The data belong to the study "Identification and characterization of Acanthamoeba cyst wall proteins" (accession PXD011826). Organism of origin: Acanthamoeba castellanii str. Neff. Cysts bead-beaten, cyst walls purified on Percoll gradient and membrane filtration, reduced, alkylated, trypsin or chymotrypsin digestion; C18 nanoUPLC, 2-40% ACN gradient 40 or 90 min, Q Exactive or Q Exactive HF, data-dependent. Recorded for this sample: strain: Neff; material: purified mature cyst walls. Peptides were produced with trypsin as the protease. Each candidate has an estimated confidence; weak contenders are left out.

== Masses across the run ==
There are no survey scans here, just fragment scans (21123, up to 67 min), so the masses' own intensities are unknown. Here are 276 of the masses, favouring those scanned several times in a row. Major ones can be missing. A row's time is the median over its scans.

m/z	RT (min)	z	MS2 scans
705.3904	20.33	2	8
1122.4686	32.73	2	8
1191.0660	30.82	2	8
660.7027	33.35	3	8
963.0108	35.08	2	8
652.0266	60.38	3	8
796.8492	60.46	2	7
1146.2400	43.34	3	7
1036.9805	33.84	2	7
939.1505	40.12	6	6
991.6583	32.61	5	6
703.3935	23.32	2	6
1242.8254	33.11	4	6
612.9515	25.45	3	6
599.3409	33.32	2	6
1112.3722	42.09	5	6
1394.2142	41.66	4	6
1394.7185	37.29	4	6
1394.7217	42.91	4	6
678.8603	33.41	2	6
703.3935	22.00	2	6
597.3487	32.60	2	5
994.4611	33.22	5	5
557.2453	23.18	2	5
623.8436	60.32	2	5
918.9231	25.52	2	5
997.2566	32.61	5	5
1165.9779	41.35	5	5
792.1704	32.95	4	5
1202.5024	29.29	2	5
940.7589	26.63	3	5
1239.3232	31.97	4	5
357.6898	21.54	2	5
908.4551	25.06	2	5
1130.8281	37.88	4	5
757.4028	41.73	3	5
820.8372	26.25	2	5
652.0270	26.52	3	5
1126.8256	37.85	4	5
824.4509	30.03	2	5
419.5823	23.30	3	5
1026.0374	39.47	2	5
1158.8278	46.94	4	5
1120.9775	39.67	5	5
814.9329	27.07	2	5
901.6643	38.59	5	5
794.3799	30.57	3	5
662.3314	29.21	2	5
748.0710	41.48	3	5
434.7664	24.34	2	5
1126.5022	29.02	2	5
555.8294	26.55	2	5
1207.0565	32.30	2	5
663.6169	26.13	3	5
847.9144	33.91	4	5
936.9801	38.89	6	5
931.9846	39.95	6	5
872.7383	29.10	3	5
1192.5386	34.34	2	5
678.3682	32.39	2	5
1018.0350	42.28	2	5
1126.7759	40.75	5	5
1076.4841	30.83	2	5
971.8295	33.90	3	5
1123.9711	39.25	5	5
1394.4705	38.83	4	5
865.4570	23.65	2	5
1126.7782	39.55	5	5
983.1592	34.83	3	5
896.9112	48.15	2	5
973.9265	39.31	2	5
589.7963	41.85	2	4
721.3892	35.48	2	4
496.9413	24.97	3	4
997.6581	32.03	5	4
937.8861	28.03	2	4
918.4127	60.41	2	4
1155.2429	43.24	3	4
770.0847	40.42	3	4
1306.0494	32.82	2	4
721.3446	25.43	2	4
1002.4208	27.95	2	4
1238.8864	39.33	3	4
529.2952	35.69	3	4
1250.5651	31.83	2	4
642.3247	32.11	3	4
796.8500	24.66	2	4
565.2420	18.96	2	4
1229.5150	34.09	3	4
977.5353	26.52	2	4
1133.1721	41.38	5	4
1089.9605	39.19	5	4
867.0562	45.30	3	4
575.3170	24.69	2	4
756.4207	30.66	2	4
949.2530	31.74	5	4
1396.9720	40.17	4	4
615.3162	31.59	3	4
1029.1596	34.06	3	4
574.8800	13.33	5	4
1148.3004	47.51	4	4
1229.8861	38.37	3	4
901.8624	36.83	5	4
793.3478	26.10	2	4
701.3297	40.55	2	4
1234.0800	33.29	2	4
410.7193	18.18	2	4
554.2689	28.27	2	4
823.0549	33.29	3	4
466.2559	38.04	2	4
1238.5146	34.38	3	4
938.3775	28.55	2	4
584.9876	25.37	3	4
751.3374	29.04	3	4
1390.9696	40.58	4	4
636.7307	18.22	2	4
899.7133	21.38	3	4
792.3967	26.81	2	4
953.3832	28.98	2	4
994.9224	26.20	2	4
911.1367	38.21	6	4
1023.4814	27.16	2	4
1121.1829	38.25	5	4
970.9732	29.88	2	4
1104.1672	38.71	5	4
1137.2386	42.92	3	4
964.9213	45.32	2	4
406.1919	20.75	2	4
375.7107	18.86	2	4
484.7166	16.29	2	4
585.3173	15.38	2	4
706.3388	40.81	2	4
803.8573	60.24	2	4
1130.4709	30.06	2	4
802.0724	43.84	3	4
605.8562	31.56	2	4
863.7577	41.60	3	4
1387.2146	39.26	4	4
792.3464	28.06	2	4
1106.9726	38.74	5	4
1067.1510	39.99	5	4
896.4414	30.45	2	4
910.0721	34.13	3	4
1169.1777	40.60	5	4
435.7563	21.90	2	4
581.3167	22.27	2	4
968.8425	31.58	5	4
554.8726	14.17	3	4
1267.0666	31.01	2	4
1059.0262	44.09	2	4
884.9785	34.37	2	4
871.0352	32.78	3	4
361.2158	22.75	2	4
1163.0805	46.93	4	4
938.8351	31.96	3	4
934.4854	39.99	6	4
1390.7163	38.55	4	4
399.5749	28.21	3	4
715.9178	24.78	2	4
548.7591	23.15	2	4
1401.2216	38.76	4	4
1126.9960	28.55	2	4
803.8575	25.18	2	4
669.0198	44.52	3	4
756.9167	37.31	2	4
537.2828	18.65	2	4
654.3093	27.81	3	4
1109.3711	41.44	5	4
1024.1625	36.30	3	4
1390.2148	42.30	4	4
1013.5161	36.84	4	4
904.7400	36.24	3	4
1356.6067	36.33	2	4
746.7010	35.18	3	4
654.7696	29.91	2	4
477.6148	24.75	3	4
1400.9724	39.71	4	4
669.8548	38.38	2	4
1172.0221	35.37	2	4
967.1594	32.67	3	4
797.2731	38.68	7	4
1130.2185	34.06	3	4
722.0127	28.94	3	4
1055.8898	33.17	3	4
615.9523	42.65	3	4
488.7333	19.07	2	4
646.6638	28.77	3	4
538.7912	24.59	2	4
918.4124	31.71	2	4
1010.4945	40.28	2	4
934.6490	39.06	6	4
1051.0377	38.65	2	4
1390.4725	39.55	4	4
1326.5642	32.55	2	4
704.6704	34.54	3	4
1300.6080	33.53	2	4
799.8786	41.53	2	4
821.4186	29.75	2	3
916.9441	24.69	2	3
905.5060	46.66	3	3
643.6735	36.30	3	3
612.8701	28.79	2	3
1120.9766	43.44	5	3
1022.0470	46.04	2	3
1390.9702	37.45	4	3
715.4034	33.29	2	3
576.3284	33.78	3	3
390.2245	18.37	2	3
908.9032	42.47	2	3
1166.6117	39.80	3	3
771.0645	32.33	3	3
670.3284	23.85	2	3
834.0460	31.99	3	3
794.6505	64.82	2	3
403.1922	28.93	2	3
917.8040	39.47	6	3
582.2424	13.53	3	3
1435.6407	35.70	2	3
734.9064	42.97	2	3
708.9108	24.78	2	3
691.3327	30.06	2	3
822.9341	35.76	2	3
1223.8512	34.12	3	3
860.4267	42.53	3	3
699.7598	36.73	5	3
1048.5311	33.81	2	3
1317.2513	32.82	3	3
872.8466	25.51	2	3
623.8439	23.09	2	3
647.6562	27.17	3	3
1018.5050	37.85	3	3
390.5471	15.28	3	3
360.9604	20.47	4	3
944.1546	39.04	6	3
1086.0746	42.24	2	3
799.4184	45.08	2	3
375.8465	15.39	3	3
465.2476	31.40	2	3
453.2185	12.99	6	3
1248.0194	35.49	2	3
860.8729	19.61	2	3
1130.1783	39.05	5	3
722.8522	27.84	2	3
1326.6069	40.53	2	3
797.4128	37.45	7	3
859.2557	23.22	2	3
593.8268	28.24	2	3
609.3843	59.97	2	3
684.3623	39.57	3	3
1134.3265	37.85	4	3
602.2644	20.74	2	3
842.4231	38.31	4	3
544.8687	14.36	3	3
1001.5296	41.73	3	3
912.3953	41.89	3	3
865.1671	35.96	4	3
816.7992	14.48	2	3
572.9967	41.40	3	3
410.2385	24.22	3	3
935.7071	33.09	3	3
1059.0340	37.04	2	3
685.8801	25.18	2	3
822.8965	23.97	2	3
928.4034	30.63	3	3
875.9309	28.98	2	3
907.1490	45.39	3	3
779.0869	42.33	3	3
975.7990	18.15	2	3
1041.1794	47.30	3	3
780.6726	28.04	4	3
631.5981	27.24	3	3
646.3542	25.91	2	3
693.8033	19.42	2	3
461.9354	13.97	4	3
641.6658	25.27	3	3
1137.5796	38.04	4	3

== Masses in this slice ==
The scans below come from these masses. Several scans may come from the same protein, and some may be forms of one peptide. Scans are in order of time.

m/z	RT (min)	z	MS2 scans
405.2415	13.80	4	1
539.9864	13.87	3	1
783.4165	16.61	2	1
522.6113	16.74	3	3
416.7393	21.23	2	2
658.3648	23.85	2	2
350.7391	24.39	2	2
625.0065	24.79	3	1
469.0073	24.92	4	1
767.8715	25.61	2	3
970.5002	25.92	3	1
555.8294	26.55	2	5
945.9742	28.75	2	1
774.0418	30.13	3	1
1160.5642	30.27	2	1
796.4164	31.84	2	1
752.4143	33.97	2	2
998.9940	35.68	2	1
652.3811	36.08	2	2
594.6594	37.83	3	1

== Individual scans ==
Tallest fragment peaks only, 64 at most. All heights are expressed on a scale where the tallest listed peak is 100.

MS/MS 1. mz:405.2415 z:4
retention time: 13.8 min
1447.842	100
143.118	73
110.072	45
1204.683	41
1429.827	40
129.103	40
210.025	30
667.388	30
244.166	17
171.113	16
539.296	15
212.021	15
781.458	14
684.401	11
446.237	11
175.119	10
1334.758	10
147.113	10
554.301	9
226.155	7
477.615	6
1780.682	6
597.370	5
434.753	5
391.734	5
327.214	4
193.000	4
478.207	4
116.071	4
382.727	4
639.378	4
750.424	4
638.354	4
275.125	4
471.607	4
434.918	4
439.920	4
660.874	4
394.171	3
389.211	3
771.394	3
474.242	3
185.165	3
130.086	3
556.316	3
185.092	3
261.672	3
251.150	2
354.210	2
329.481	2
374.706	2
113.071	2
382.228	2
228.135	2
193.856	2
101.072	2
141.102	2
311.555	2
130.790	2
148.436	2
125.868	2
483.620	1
Candidate sequences:
  AVIGRPDKPSGPAKPK (0.99)
Ions assigned: 129.103 = y1-H2O | 130.086 = y1-NH3 | 143.118 = a2 | 147.113 = y1 | 148.436 = y4+++ | 171.113 = b2 | 185.092 = int(PS) | 226.155 = y2-H2O | 244.166 = y2 | 327.214 = int(IGR) | 382.228 = y8-H2O++ | 597.370 = y6 | 639.378 = y12++ | 684.401 = y7 | 781.458 = y8 | 1334.758 = y13 | 1429.827 = y14-H2O | 1447.842 = y14

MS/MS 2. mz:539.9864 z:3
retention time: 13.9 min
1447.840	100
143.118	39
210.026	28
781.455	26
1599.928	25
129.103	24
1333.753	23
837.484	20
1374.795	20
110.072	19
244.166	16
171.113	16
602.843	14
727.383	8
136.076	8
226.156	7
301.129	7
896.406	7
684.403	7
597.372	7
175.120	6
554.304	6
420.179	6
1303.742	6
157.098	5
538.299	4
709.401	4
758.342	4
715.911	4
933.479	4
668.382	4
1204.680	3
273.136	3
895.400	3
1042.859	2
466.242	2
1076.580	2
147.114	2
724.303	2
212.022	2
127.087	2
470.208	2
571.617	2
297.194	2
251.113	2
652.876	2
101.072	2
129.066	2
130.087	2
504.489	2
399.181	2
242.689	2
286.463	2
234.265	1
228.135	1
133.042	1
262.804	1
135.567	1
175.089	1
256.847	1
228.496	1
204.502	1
Same neutral mass as scan 1, at another charge and at about the same time. The peaks in common include that scan's b2, y1, y2, y6, y7, y8 and y14.
Candidate sequences:
  AVIGRPDKPSGPAKPK (0.90)
Ions assigned: 129.103 = y1-H2O | 130.087 = y1-NH3 | 143.118 = a2 | 147.114 = y1 | 171.113 = b2 | 226.156 = y2-H2O | 244.166 = y2 | 297.194 = int(PAK) | 538.299 = int(PSGPAK) | 597.372 = y6 | 684.403 = y7 | 709.401 = b7 | 715.911 = y14-NH3++ | 781.455 = y8 | 1374.795 = b14 | 1447.840 = y14

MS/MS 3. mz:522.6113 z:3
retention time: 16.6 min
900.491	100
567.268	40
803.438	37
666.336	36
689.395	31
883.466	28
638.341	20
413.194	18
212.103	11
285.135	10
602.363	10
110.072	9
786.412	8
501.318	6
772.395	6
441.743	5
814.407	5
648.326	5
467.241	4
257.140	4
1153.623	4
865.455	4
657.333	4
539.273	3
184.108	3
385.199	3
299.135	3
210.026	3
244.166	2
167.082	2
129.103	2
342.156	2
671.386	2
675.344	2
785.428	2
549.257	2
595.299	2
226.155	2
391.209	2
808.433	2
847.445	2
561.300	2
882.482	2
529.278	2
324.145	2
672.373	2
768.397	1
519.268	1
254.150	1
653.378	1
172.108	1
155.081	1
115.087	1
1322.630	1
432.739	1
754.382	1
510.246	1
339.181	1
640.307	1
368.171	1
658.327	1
Candidate sequences:
  HFGAPGVPNSTTRPK (0.99)
Ions assigned: 110.072 = immonium H | 129.103 = y1-H2O | 155.081 = int(PG) | 184.108 = int(PN-CO) | 212.103 = int(PN) | 226.155 = y2-H2O | 244.166 = y2 | 254.150 = int(PGV) | 257.140 = a2 | 285.135 = b2 | 299.135 = int(PNS) | 324.145 = b3-H2O | 342.156 = b3 | 385.199 = a4 | 413.194 = b4 | 441.743 = y8-H2O++ | 501.318 = y4 | 510.246 = b5 | 539.273 = a6 | 549.257 = b6-H2O | 567.268 = b6 | 602.363 = y5 | 638.341 = a7 | 648.326 = b7-H2O | 657.333 = int(PNSTTR) | 666.336 = b7 | 671.386 = y6-H2O | 672.373 = y6-NH3 | 689.395 = y6 | 785.428 = y7-H2O | 786.412 = y7-NH3 | 803.438 = y7 | 882.482 = y8-H2O | 883.466 = y8-NH3 | 900.491 = y8 | 1153.623 = y11

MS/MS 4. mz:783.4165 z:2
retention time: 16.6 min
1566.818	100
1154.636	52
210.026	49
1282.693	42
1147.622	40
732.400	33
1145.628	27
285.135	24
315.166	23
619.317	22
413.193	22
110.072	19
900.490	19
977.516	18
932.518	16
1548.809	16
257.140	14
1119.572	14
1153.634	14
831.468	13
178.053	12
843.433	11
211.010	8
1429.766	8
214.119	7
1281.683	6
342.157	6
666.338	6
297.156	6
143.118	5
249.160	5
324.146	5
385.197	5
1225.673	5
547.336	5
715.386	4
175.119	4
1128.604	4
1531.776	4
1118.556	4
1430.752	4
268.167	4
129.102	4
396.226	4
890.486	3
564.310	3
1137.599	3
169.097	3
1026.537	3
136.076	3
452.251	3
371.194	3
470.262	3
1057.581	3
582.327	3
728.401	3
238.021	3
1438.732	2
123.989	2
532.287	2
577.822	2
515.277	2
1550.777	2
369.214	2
The same neutral mass as scan 3, at another charge and at about the same time. Shared peaks include that scan's b2, b3, b4, b7, y8 and y11.
Candidate sequences:
  HFGAPGVPNSTTRPK (0.90)
Ions assigned: 110.072 = immonium H | 129.102 = y1-H2O | 257.140 = a2 | 285.135 = b2 | 324.146 = b3-H2O | 342.157 = b3 | 385.197 = a4 | 413.193 = b4 | 666.338 = b7 | 900.490 = y8 | 1153.634 = y11 | 1281.683 = y13

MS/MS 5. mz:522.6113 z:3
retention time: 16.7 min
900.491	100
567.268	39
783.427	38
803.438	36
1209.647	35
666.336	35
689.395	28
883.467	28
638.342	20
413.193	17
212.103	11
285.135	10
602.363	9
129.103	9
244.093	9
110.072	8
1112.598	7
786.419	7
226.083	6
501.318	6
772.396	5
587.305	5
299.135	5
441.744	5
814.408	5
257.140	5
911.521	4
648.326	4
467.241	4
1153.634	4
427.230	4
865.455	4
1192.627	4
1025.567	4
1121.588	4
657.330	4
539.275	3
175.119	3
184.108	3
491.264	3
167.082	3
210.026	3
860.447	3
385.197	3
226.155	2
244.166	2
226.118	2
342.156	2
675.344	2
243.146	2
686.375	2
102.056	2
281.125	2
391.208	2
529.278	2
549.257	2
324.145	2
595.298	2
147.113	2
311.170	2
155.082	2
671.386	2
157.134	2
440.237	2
The same precursor as scan 3 and at about the same time. The peaks in common include that scan's b7, y2, y4, y5, y6, y7, y8 and y11.
Candidate sequences:
  HFGAPGVPNSTTRPK (0.99)
Ions assigned: 110.072 = immonium H | 129.103 = y1-H2O | 147.113 = y1 | 155.082 = int(PG) | 184.108 = int(PN-CO) | 212.103 = int(PN) | 226.118 = int(GAP) | 226.155 = y2-H2O | 244.166 = y2 | 257.140 = a2 | 281.125 = int(PNS-H2O) | 285.135 = b2 | 299.135 = int(PNS) | 311.170 = int(VPN) | 324.145 = b3-H2O | 342.156 = b3 | 385.197 = a4 | 413.193 = b4 | 441.744 = y8-H2O++ | 501.318 = y4 | 539.275 = a6 | 549.257 = b6-H2O | 567.268 = b6 | 602.363 = y5 | 638.342 = a7 | 648.326 = b7-H2O | 657.330 = int(PNSTTR) | 666.336 = b7 | 671.386 = y6-H2O | 689.395 = y6 | 803.438 = y7 | 883.467 = y8-NH3 | 900.491 = y8 | 1153.634 = y11

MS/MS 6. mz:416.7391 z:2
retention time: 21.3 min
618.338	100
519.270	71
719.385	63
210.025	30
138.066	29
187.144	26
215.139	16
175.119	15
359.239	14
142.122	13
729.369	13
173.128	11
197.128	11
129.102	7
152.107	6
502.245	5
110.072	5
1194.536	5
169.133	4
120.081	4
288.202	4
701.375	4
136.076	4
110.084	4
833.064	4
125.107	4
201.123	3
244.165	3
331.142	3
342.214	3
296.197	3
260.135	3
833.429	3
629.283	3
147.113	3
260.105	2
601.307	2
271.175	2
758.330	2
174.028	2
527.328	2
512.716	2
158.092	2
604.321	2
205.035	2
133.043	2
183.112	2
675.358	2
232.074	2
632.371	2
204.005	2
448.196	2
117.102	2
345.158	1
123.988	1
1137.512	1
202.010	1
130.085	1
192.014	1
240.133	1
Candidate sequences:
  LTVC[Carbamidomethyl]ALR (0.99)
Ions assigned: 133.043 = immonium C(cam) | 158.092 = y1-NH3 | 173.128 = int(TV-CO) | 175.119 = y1 | 183.112 = int(TV-H2O) | 187.144 = a2 | 197.128 = b2-H2O | 201.123 = int(TV) | 215.139 = b2 | 232.074 = int(C[Carbamidomethyl]A) | 260.105 = int(VC[Carbamidomethyl]) | 260.135 = y4++ | 271.175 = y2-NH3 | 288.202 = y2 | 296.197 = b3-H2O | 331.142 = int(VC[Carbamidomethyl]A) | 342.214 = y3-NH3 | 345.158 = int(C[Carbamidomethyl]AL) | 359.239 = y3 | 502.245 = y4-NH3 | 519.270 = y4 | 601.307 = y5-NH3 | 618.338 = y5 | 701.375 = y6-H2O | 719.385 = y6

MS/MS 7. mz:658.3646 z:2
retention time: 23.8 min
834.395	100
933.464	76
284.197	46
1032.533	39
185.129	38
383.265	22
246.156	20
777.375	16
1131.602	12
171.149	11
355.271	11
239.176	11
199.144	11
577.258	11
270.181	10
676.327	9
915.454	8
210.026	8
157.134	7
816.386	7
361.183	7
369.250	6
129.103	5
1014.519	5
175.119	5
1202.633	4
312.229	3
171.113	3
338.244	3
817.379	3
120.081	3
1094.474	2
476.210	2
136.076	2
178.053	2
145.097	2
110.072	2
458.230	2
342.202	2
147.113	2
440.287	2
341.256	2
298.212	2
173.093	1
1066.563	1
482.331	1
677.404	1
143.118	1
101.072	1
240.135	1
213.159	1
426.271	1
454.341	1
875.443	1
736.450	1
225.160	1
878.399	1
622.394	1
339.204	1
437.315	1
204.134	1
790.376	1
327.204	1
Candidate sequences:
  IAVVVGTVTDDAR (0.99)
Ions assigned: 143.118 = int(AV-CO) | 157.134 = a2 | 171.113 = int(AV) | 171.149 = int(VV-CO) | 175.119 = y1 | 185.129 = b2 | 199.144 = int(VV) | 246.156 = y2 | 270.181 = int(AVV) | 284.197 = b3 | 298.212 = int(VVV) | 355.271 = a4 | 361.183 = y3 | 369.250 = int(AVVV) | 383.265 = b4 | 454.341 = a5 | 458.230 = y9-H2O++ | 476.210 = y4 | 482.331 = b5 | 577.258 = y5 | 622.394 = b7-H2O | 676.327 = y6 | 777.375 = y7 | 816.386 = y8-H2O | 834.395 = y8 | 915.454 = y9-H2O | 933.464 = y9 | 1014.519 = y10-H2O | 1032.533 = y10 | 1131.602 = y11 | 1202.633 = y12

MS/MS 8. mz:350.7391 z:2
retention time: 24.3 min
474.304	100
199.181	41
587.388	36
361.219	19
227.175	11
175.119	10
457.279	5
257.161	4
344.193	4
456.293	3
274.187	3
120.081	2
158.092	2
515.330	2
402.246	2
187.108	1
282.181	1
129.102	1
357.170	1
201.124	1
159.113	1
Candidate sequences:
  LIKAAGK (0.50)
Ions assigned: 129.102 = y1-H2O | 187.108 = y2-NH3 | 199.181 = a2 | 227.175 = b2 | 257.161 = y3-H2O | 457.279 = y5-NH3 | 474.304 = y5 | 587.388 = y6

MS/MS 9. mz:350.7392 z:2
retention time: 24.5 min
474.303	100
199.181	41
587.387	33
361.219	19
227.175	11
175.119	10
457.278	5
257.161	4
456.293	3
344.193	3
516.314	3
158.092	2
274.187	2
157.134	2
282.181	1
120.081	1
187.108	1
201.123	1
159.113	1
Candidate sequences:
  LIKAAGK (0.55)
Ions assigned: 187.108 = y2-NH3 | 199.181 = a2 | 227.175 = b2 | 257.161 = y3-H2O | 457.278 = y5-NH3 | 474.303 = y5 | 587.387 = y6

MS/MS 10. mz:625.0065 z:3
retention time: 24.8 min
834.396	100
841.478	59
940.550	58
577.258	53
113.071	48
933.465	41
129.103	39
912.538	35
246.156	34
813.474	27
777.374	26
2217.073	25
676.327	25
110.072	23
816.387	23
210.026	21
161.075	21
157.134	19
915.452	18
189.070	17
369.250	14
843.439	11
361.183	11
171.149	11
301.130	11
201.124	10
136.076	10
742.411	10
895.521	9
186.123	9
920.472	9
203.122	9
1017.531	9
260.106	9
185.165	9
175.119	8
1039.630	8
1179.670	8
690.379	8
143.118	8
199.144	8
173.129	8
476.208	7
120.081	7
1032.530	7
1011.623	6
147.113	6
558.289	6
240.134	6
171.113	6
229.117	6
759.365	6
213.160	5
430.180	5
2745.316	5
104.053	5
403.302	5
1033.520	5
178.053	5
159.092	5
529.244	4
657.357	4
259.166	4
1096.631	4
Compared with scan 7, the neutral mass is about 557.28 Da heavier. The peaks in common include that scan's y3, y4, y5, y6, y7, y8, y9 and y10. Shifted by that mass: scan 7's b2 to 742.411 (b7 here), b3 to 841.478 (b8 here), b4 to 940.550 (b9 here).
Candidate sequences:
  GKEDKIAVVVGTVTDDAR (0.98)
Ions assigned: 143.118 = int(AV-CO) | 171.113 = int(AV) | 171.149 = int(VV-CO) | 173.129 = int(TV-CO) | 175.119 = y1 | 186.123 = b2 | 199.144 = int(VV) | 201.124 = int(TV) | 246.156 = y2 | 361.183 = y3 | 369.250 = int(AVVV) | 476.208 = y4 | 558.289 = b5 | 577.258 = y5 | 676.327 = y6 | 742.411 = b7 | 759.365 = y7-H2O | 777.374 = y7 | 816.387 = y8-H2O | 834.396 = y8 | 841.478 = b8 | 915.452 = y9-H2O | 933.465 = y9 | 940.550 = b9 | 1032.530 = y10 | 1096.631 = b11 | 1179.670 = b12-H2O

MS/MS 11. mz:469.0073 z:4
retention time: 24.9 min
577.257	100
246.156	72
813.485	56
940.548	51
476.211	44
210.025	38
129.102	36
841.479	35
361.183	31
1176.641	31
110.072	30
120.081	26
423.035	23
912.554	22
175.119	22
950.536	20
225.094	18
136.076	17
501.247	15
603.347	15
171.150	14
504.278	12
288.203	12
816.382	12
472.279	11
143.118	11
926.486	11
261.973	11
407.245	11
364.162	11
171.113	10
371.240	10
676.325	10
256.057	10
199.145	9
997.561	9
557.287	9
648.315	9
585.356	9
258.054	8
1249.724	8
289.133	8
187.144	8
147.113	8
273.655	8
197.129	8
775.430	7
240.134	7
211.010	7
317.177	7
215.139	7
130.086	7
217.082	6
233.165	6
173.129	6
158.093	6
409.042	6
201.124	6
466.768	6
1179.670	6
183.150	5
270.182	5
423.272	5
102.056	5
Same neutral mass as scan 10, at another charge and at about the same time. Shared peaks include scan 10's b8, b9, y1, y2, y3, y4, y5 and y6.
Candidate sequences:
  GKEDKIAVVVGTVTDDAR (0.90)
Ions assigned: 102.056 = immonium E | 158.093 = y1-NH3 | 175.119 = y1 | 246.156 = y2 | 270.182 = int(AVV) | 289.133 = y5++ | 361.183 = y3 | 476.211 = y4 | 577.257 = y5 | 676.325 = y6 | 813.485 = a8 | 816.382 = y8-H2O | 841.479 = b8 | 912.554 = a9 | 940.548 = b9 | 1179.670 = b12-H2O

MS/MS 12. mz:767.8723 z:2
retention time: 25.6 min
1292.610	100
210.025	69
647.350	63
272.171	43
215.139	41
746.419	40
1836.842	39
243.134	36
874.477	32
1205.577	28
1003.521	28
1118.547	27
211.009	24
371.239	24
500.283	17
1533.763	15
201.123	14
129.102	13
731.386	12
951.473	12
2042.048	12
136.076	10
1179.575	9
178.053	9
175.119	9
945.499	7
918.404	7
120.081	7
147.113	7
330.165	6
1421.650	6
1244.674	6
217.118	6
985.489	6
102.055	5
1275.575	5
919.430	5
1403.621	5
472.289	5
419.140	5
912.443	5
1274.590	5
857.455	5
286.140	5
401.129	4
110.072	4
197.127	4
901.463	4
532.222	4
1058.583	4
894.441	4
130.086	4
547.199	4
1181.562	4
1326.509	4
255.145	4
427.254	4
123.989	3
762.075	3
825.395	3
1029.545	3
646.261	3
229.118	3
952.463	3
Candidate sequences:
  LESSDEQVFEVPR (0.99)
Ions assigned: 102.055 = immonium E | 120.081 = immonium F | 175.119 = y1 | 197.127 = int(VP) | 201.123 = int(EV-CO) | 215.139 = a2 | 229.118 = int(EV) | 243.134 = b2 | 255.145 = y2-NH3 | 272.171 = y2 | 330.165 = b3 | 371.239 = y3 | 419.140 = int(ESSD) | 500.283 = y4 | 532.222 = b5 | 647.350 = y5 | 746.419 = y6 | 857.455 = y7-NH3 | 874.477 = y7 | 1003.521 = y8 | 1118.547 = y9 | 1205.577 = y10 | 1274.590 = y11-H2O | 1275.575 = y11-NH3 | 1292.610 = y11 | 1421.650 = y12

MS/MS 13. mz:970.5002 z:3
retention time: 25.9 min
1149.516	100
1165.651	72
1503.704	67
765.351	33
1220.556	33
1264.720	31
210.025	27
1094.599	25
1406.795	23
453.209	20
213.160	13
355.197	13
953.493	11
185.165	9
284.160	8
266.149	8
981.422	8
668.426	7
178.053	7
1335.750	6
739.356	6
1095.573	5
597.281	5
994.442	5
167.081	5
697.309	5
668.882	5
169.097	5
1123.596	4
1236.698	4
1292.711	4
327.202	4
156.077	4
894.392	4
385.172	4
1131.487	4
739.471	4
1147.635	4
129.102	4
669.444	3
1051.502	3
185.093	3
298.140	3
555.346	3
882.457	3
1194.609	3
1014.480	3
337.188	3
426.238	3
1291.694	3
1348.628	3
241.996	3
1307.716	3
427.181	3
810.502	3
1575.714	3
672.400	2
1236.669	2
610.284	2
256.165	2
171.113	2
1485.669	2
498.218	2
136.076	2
Candidate sequences:
  VIVDKLPAEEAVAAPSVAPASEPSQPEAH (0.99)
Ions assigned: 156.077 = y1 | 167.081 = int(PS-H2O) | 169.097 = int(PA) | 171.113 = int(AV) | 185.093 = int(PS) | 185.165 = a2 | 213.160 = b2 | 266.149 = int(PSV-H2O) | 284.160 = int(PSV) | 298.140 = int(PAE) | 355.197 = int(APSV) | 385.172 = int(PASE) | 427.181 = int(PAEE) | 453.209 = y4 | 498.218 = int(PAEEA) | 555.346 = b5 | 610.284 = int(PSQPEA) | 668.426 = b6 | 765.351 = y7 | 894.392 = y8 | 981.422 = y9 | 1094.599 = b10 | 1147.635 = b11-H2O | 1149.516 = y11 | 1165.651 = b11 | 1220.556 = y12 | 1264.720 = b12 | 1335.750 = b13 | 1406.795 = b14 | 1503.704 = y15

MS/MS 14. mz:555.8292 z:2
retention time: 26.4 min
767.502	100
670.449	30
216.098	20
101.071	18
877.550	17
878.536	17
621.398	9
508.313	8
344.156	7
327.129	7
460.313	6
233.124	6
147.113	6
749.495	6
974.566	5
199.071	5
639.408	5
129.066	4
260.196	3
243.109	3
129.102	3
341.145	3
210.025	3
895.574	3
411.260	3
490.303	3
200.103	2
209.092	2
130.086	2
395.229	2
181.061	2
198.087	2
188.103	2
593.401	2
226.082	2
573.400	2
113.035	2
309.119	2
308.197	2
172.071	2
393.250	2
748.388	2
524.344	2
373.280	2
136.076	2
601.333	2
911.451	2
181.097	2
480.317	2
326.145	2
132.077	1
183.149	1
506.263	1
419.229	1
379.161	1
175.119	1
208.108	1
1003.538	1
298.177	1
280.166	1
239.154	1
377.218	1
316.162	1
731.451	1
Candidate sequences:
  TNQPPLSLIK (0.99)
Ions assigned: 101.071 = immonium Q | 129.102 = y1-H2O | 130.086 = y1-NH3 | 147.113 = y1 | 188.103 = a2 | 198.087 = b2-H2O | 199.071 = b2-NH3 | 216.098 = b2 | 243.109 = int(NQ) | 260.196 = y2 | 280.166 = int(PLS-H2O) | 298.177 = int(PLS) | 308.197 = int(PPL) | 316.162 = a3 | 326.145 = b3-H2O | 327.129 = b3-NH3 | 344.156 = b3 | 373.280 = y3 | 395.229 = int(PPLS) | 411.260 = int(PLSL) | 460.313 = y4 | 508.313 = int(PPLSL) | 524.344 = int(PLSLI) | 573.400 = y5 | 621.398 = int(PPLSLI) | 670.449 = y6 | 749.495 = y7-H2O | 767.502 = y7 | 877.550 = y8-H2O | 878.536 = y8-NH3

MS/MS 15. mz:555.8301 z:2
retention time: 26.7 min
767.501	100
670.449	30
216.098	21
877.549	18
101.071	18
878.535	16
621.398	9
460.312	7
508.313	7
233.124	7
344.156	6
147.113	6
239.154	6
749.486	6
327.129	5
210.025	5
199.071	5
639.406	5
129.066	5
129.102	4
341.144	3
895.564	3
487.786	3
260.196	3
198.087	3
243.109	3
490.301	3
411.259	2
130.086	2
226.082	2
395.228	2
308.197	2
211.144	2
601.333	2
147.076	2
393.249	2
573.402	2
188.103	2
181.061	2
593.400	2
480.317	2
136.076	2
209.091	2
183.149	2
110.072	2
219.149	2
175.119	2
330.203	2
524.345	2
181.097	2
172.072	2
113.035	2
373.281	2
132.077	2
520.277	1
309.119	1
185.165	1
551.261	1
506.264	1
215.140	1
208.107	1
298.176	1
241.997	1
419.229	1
The same precursor as scan 14 and at about the same time. The peaks in common include that scan's b3, y1, y2, y3, y4, y5, y6 and y7.
Candidate sequences:
  TNQPPLSLIK (0.99)
Ions assigned: 101.071 = immonium Q | 129.102 = y1-H2O | 130.086 = y1-NH3 | 147.113 = y1 | 183.149 = int(PL-CO) | 188.103 = a2 | 198.087 = b2-H2O | 199.071 = b2-NH3 | 211.144 = int(PL) | 216.098 = b2 | 243.109 = int(NQ) | 260.196 = y2 | 298.176 = int(PLS) | 308.197 = int(PPL) | 327.129 = b3-NH3 | 344.156 = b3 | 373.281 = y3 | 395.228 = int(PPLS) | 411.259 = int(PLSL) | 460.312 = y4 | 508.313 = int(PPLSL) | 524.345 = int(PLSLI) | 573.402 = y5 | 621.398 = int(PPLSLI) | 670.449 = y6 | 749.486 = y7-H2O | 767.501 = y7 | 877.549 = y8-H2O | 878.535 = y8-NH3 | 895.564 = y8

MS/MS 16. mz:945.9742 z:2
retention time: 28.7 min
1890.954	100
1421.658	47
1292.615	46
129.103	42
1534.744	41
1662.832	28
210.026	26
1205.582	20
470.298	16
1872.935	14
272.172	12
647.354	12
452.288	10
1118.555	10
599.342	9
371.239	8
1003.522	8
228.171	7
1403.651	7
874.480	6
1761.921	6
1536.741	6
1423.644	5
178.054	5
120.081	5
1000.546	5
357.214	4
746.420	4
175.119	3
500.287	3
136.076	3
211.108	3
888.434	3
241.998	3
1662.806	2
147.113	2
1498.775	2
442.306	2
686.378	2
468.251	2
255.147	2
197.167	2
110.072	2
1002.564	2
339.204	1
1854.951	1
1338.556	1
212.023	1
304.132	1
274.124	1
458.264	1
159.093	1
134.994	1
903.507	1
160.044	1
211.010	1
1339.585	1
Against scan 12, this peptide measures about 356.20 Da heavier. The peaks in common include scan 12's y5, y6, y7, y8, y9, y10, y11 and y12. Moved by the same mass: that scan's b2 to 599.342 (b5 here), b3 to 686.378 (b6 here), b5 to 888.434 (b8 here).
Candidate sequences:
  [Acetyl]-SVKLESSDEQVFEVPR (0.99)
Ions assigned: 120.081 = immonium F | 175.119 = y1 | 211.108 = b2-H2O | 228.171 = int(VK) | 255.147 = y2-NH3 | 272.172 = y2 | 339.204 = b3-H2O | 357.214 = b3 | 371.239 = y3 | 442.306 = a4 | 452.288 = b4-H2O | 458.264 = int(KLES) | 470.298 = b4 | 500.287 = y4 | 599.342 = b5 | 647.354 = y5 | 686.378 = b6 | 746.420 = y6 | 874.480 = y7 | 888.434 = b8 | 1003.522 = y8 | 1118.555 = y9 | 1205.582 = y10 | 1292.615 = y11 | 1403.651 = y12-H2O | 1421.658 = y12 | 1534.744 = y13 | 1662.832 = y14 | 1761.921 = y15 | 1890.954 = precursor

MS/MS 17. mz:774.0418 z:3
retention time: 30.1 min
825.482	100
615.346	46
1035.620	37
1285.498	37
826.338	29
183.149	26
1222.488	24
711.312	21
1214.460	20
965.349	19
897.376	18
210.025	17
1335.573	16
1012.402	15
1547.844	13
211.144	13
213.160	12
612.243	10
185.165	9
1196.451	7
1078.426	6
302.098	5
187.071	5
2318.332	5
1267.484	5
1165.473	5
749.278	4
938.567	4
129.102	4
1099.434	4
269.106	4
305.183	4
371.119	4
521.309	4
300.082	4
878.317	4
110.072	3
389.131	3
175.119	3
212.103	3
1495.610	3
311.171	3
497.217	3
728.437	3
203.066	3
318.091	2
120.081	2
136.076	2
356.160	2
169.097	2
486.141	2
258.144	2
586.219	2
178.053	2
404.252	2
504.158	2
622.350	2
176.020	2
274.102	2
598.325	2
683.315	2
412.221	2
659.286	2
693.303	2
Candidate sequences:
  HMLDDVDADSDAPIPLPNVTGK (0.99)
Ions assigned: 110.072 = immonium H | 129.102 = y1-H2O | 169.097 = int(AP) | 183.149 = int(PI-CO) | 187.071 = int(DA) | 203.066 = int(DS) | 211.144 = int(PI) | 212.103 = int(PN) | 258.144 = int(VTG) | 269.106 = b2 | 274.102 = int(ADS) | 300.082 = int(DSD-H2O) | 302.098 = int(DAD) | 305.183 = y3 | 311.171 = int(PNV) | 318.091 = int(DSD) | 356.160 = b6++ | 389.131 = int(DADS) | 404.252 = y4 | 412.221 = int(PNVT) | 497.217 = b4 | 521.309 = int(PLPNV) | 598.325 = y6-NH3 | 612.243 = b5 | 615.346 = y6 | 683.315 = a6 | 693.303 = b6-H2O | 711.312 = b6 | 825.482 = y8 | 826.338 = b7 | 897.376 = b8 | 938.567 = y9 | 1012.402 = b9 | 1035.620 = y10 | 1099.434 = b10 | 1196.451 = b11-H2O | 1214.460 = b11 | 1267.484 = b12-H2O | 1285.498 = b12

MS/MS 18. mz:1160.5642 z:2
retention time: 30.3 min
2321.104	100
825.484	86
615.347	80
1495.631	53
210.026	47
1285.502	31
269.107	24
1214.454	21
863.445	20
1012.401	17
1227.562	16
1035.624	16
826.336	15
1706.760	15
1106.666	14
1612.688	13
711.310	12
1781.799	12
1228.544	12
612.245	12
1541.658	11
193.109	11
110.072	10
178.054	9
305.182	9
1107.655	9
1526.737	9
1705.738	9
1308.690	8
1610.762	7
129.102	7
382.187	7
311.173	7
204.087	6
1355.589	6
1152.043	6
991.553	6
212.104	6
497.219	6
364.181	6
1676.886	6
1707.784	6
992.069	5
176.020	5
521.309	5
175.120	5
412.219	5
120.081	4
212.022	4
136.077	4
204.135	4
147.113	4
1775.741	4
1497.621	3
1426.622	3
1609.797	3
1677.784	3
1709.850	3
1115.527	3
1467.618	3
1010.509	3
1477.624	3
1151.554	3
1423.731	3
The same neutral mass as scan 17, in a different charge state and at about the same time. Recurring here: scan 17's b7, b9, b11, b12, y3, y6, y8 and y10.
Candidate sequences:
  HMLDDVDADSDAPIPLPNVTGK (0.99)
Ions assigned: 110.072 = immonium H | 129.102 = y1-H2O | 147.113 = y1 | 204.135 = y2 | 212.104 = int(PN) | 269.107 = b2 | 305.182 = y3 | 311.173 = int(PNV) | 364.181 = b3-H2O | 382.187 = b3 | 412.219 = int(PNVT) | 497.219 = b4 | 521.309 = int(PLPNV) | 612.245 = b5 | 615.347 = y6 | 711.310 = b6 | 825.484 = y8 | 826.336 = b7 | 1012.401 = b9 | 1035.624 = y10 | 1106.666 = y11 | 1151.554 = precursor-H2O++ | 1152.043 = precursor-NH3++ | 1214.454 = b11 | 1285.502 = b12 | 1308.690 = y13 | 1423.731 = y14 | 1477.624 = b14-H2O | 1495.631 = b14 | 1609.797 = y16

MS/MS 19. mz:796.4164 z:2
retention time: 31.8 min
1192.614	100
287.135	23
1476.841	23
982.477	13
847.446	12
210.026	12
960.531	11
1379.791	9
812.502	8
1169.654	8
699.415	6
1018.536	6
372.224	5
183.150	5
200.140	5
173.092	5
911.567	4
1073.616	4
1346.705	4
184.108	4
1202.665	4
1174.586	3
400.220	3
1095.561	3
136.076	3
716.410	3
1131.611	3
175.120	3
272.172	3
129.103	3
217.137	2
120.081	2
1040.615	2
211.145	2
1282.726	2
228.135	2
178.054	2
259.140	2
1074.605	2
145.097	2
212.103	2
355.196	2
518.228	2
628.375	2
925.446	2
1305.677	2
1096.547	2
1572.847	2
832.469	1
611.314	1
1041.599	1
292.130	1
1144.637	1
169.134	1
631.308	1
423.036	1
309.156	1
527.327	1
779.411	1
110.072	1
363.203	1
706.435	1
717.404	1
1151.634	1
Candidate sequences:
  TANIPIGQWTSFTR (0.99)
Ions assigned: 120.081 = immonium F | 145.097 = a2 | 173.092 = b2 | 175.120 = y1 | 183.150 = int(IP-CO) | 200.140 = int(NI-CO) | 211.145 = int(IP) | 228.135 = int(NI) | 259.140 = a3 | 287.135 = b3 | 372.224 = a4 | 400.220 = b4 | 611.314 = y5 | 925.446 = y7 | 982.477 = y8 | 1095.561 = y9 | 1192.614 = y10

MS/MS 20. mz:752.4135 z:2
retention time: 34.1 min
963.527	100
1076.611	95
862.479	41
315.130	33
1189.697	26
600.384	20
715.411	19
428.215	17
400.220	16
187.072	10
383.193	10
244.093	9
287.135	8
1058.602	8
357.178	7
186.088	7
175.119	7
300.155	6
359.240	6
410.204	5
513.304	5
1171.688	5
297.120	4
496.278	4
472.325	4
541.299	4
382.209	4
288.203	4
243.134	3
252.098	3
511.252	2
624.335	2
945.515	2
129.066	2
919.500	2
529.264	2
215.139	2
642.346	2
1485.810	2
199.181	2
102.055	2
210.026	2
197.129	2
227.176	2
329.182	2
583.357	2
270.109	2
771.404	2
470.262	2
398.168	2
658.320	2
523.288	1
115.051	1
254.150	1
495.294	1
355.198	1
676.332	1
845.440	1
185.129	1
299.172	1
Candidate sequences:
  AGGEILTFDQLALR (0.99)
Ions assigned: 102.055 = immonium E | 115.051 = int(GG) | 129.066 = b2 | 175.119 = y1 | 185.129 = int(LA) | 186.088 = b3 | 187.072 = int(GE) | 197.129 = int(LT-H2O) | 199.181 = int(IL-CO) | 215.139 = int(LT) | 227.176 = int(IL) | 243.134 = int(EI) | 244.093 = int(DQ) | 287.135 = a4 | 288.203 = y2 | 297.120 = b4-H2O | 300.155 = int(GEI) | 315.130 = b4 | 357.178 = int(DQL) | 359.240 = y3 | 400.220 = a5 | 410.204 = b5-H2O | 428.215 = b5 | 472.325 = y4 | 513.304 = a6 | 523.288 = b6-H2O | 541.299 = b6 | 583.357 = y5-NH3 | 600.384 = y5 | 624.335 = b7-H2O | 642.346 = b7 | 715.411 = y6 | 771.404 = b8-H2O | 862.479 = y7 | 945.515 = y8-H2O | 963.527 = y8 | 1058.602 = y9-H2O | 1076.611 = y9 | 1171.688 = y10-H2O | 1189.697 = y10

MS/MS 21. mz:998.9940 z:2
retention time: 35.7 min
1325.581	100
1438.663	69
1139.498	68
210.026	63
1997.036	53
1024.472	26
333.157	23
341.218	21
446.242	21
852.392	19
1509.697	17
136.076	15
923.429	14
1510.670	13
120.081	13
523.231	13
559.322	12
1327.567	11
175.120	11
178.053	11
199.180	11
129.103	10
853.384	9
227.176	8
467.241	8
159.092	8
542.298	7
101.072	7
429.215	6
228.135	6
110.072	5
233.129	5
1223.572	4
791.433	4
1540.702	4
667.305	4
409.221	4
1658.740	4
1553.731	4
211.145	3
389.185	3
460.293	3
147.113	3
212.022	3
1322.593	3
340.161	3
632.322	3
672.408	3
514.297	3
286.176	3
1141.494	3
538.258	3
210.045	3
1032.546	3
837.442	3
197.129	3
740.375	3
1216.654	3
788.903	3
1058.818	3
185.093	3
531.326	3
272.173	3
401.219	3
Candidate sequences:
  LINFALWDTAGQEEYAR (0.99)
Ions assigned: 101.072 = immonium Q | 120.081 = immonium F | 136.076 = immonium Y | 159.092 = immonium W | 175.120 = y1 | 199.180 = a2 | 227.176 = b2 | 228.135 = int(IN) | 333.157 = int(NFA) | 341.218 = b3 | 409.221 = y3 | 446.242 = int(INFA) | 538.258 = y4 | 542.298 = b5-NH3 | 559.322 = b5 | 667.305 = y5 | 672.408 = b6 | 852.392 = y7 | 923.429 = y8 | 1024.472 = y9 | 1139.498 = y10 | 1325.581 = y11 | 1438.663 = y12 | 1509.697 = y13

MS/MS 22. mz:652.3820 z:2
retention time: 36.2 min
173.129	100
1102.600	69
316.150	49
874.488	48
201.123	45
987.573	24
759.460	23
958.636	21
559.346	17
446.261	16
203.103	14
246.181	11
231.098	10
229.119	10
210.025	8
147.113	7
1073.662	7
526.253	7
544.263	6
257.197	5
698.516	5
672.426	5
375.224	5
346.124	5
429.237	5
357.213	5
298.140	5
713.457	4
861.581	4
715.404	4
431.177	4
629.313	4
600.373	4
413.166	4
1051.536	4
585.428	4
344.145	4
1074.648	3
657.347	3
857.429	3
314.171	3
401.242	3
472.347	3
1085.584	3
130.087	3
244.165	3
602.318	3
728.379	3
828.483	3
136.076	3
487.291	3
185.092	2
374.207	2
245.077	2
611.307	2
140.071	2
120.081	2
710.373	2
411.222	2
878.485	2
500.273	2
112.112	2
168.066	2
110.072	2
Candidate sequences:
  TEDPYLLLLVK (0.99)
Ions assigned: 130.087 = y1-NH3 | 136.076 = immonium Y | 147.113 = y1 | 203.103 = a2 | 231.098 = b2 | 246.181 = y2 | 346.124 = b3 | 472.347 = y4 | 585.428 = y5 | 698.516 = y6 | 861.581 = y7 | 958.636 = y8 | 1073.662 = y9
Looks chimeric with: SLDLDSIIAEVK (2+), giving 201.123 = b2 | 316.150 = b3 | 375.224 = y3 | 429.237 = b4 | 446.261 = y4 | 544.263 = b5 | 559.346 = y5 | 672.426 = y6 | 759.460 = y7 | 874.488 = y8 | 987.573 = y9 | 1102.600 = y10

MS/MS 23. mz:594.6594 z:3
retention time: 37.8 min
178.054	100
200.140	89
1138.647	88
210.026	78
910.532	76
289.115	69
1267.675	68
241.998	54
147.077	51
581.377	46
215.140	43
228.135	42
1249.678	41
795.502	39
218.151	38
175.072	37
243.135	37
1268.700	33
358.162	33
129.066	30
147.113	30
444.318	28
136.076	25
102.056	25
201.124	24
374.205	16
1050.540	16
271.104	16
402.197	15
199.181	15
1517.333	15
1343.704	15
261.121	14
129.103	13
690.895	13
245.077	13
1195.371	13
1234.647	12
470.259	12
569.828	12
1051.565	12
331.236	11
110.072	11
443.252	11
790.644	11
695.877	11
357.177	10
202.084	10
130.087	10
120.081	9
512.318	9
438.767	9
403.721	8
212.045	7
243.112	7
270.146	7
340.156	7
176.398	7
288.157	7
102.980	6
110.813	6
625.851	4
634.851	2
Candidate sequences:
  SSNILEDLDTLHLLAK (0.99)
Ions assigned: 102.056 = immonium E | 110.072 = immonium H | 129.103 = y1-H2O | 130.087 = y1-NH3 | 147.077 = a2 | 147.113 = y1 | 175.072 = b2 | 200.140 = y2-H2O | 201.124 = y2-NH3 | 202.084 = int(SN) | 215.140 = int(TL) | 218.151 = y2 | 228.135 = int(NI) | 243.135 = int(LE) | 245.077 = int(ED) | 261.121 = a3 | 271.104 = b3-H2O | 289.115 = b3 | 331.236 = y3 | 358.162 = int(LED) | 374.205 = a4 | 402.197 = b4 | 443.252 = int(LDTL) | 444.318 = y4 | 470.259 = int(NILE) | 512.318 = y9++ | 569.828 = y10++ | 581.377 = y5 | 690.895 = y12++ | 795.502 = y7 | 910.532 = y8 | 1138.647 = y10 | 1249.678 = y11-H2O | 1267.675 = y11

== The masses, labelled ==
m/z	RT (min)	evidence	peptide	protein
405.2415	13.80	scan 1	AVIGRPDKPSGPAKPK	Ras family GTPase (L8GIH3)
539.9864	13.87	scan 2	AVIGRPDKPSGPAKPK	Ras family GTPase (L8GIH3)
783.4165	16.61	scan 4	HFGAPGVPNSTTRPK	Eukaryotic ribosomal protein L18, putative (L8HM38)
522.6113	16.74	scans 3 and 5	HFGAPGVPNSTTRPK	Eukaryotic ribosomal protein L18, putative (L8HM38)
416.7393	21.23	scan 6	LTVC[Carbamidomethyl]ALR	Eukaryotic ribosomal protein L18, putative (L8HM38)
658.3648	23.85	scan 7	IAVVVGTVTDDAR	Eukaryotic ribosomal protein L18, putative (L8HM38)
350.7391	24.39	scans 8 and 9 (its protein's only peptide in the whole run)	LIKAAGK (uncertain)	2-(3-amino-3-carboxypropyl)histidine synthase subunit 2 (L8HJW9), if the peptide is right (rests on one peptide)
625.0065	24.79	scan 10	GKEDKIAVVVGTVTDDAR	Eukaryotic ribosomal protein L18, putative (L8HM38)
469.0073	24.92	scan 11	GKEDKIAVVVGTVTDDAR	Eukaryotic ribosomal protein L18, putative (L8HM38)
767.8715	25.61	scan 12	LESSDEQVFEVPR	Sphase kinase-associated protein, putative (L8GW23)
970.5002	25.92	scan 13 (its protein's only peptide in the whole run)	VIVDKLPAEEAVAAPSVAPASEPSQPEAH	Hyaluronan/mRNA-binding protein domain-containing protein (L8HGK1) (rests on one peptide)
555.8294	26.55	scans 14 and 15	TNQPPLSLIK	Eukaryotic ribosomal protein L18, putative (L8HM38)
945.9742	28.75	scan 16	[Acetyl]-SVKLESSDEQVFEVPR	Sphase kinase-associated protein, putative (L8GW23)
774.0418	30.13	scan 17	HMLDDVDADSDAPIPLPNVTGK	Sphase kinase-associated protein, putative (L8GW23)
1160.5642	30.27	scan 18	HMLDDVDADSDAPIPLPNVTGK	Sphase kinase-associated protein, putative (L8GW23)
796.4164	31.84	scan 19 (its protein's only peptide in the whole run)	TANIPIGQWTSFTR	C2 domain containing protein (L8HE57) (rests on one peptide)
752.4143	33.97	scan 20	AGGEILTFDQLALR	Eukaryotic ribosomal protein L18, putative (L8HM38)
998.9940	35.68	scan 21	LINFALWDTAGQEEYAR	Ras family GTPase (L8GIH3)
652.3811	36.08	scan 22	TEDPYLLLLVK	Eukaryotic ribosomal protein L18, putative (L8HM38)
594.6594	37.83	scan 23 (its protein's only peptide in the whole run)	SSNILEDLDTLHLLAK	Coatomer subunit delta (L8GW47) (rests on one peptide)

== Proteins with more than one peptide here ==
- Scans 1, 2 and 21: 2 peptides of Ras family GTPase (ACA1_091390, L8GIH3). These scans cover residues 52-68 and 175-190 of its 198 residues.
- Scans 3, 4, 5, 6, 7, 10, 11, 14, 15, 20 and 22: 7 peptides of Eukaryotic ribosomal protein L18, putative (ACA1_326820, L8HM38). These scans cover residues 21-31, 57-66, 73-90, 97-103, 115-128 and 150-164 of its 186 residues.
- Scans 12, 16, 17 and 18: 3 peptides of Sphase kinase-associated protein, putative (ACA1_058710, L8GW23). These scans cover residues 2-17 and 28-49 of its 159 residues.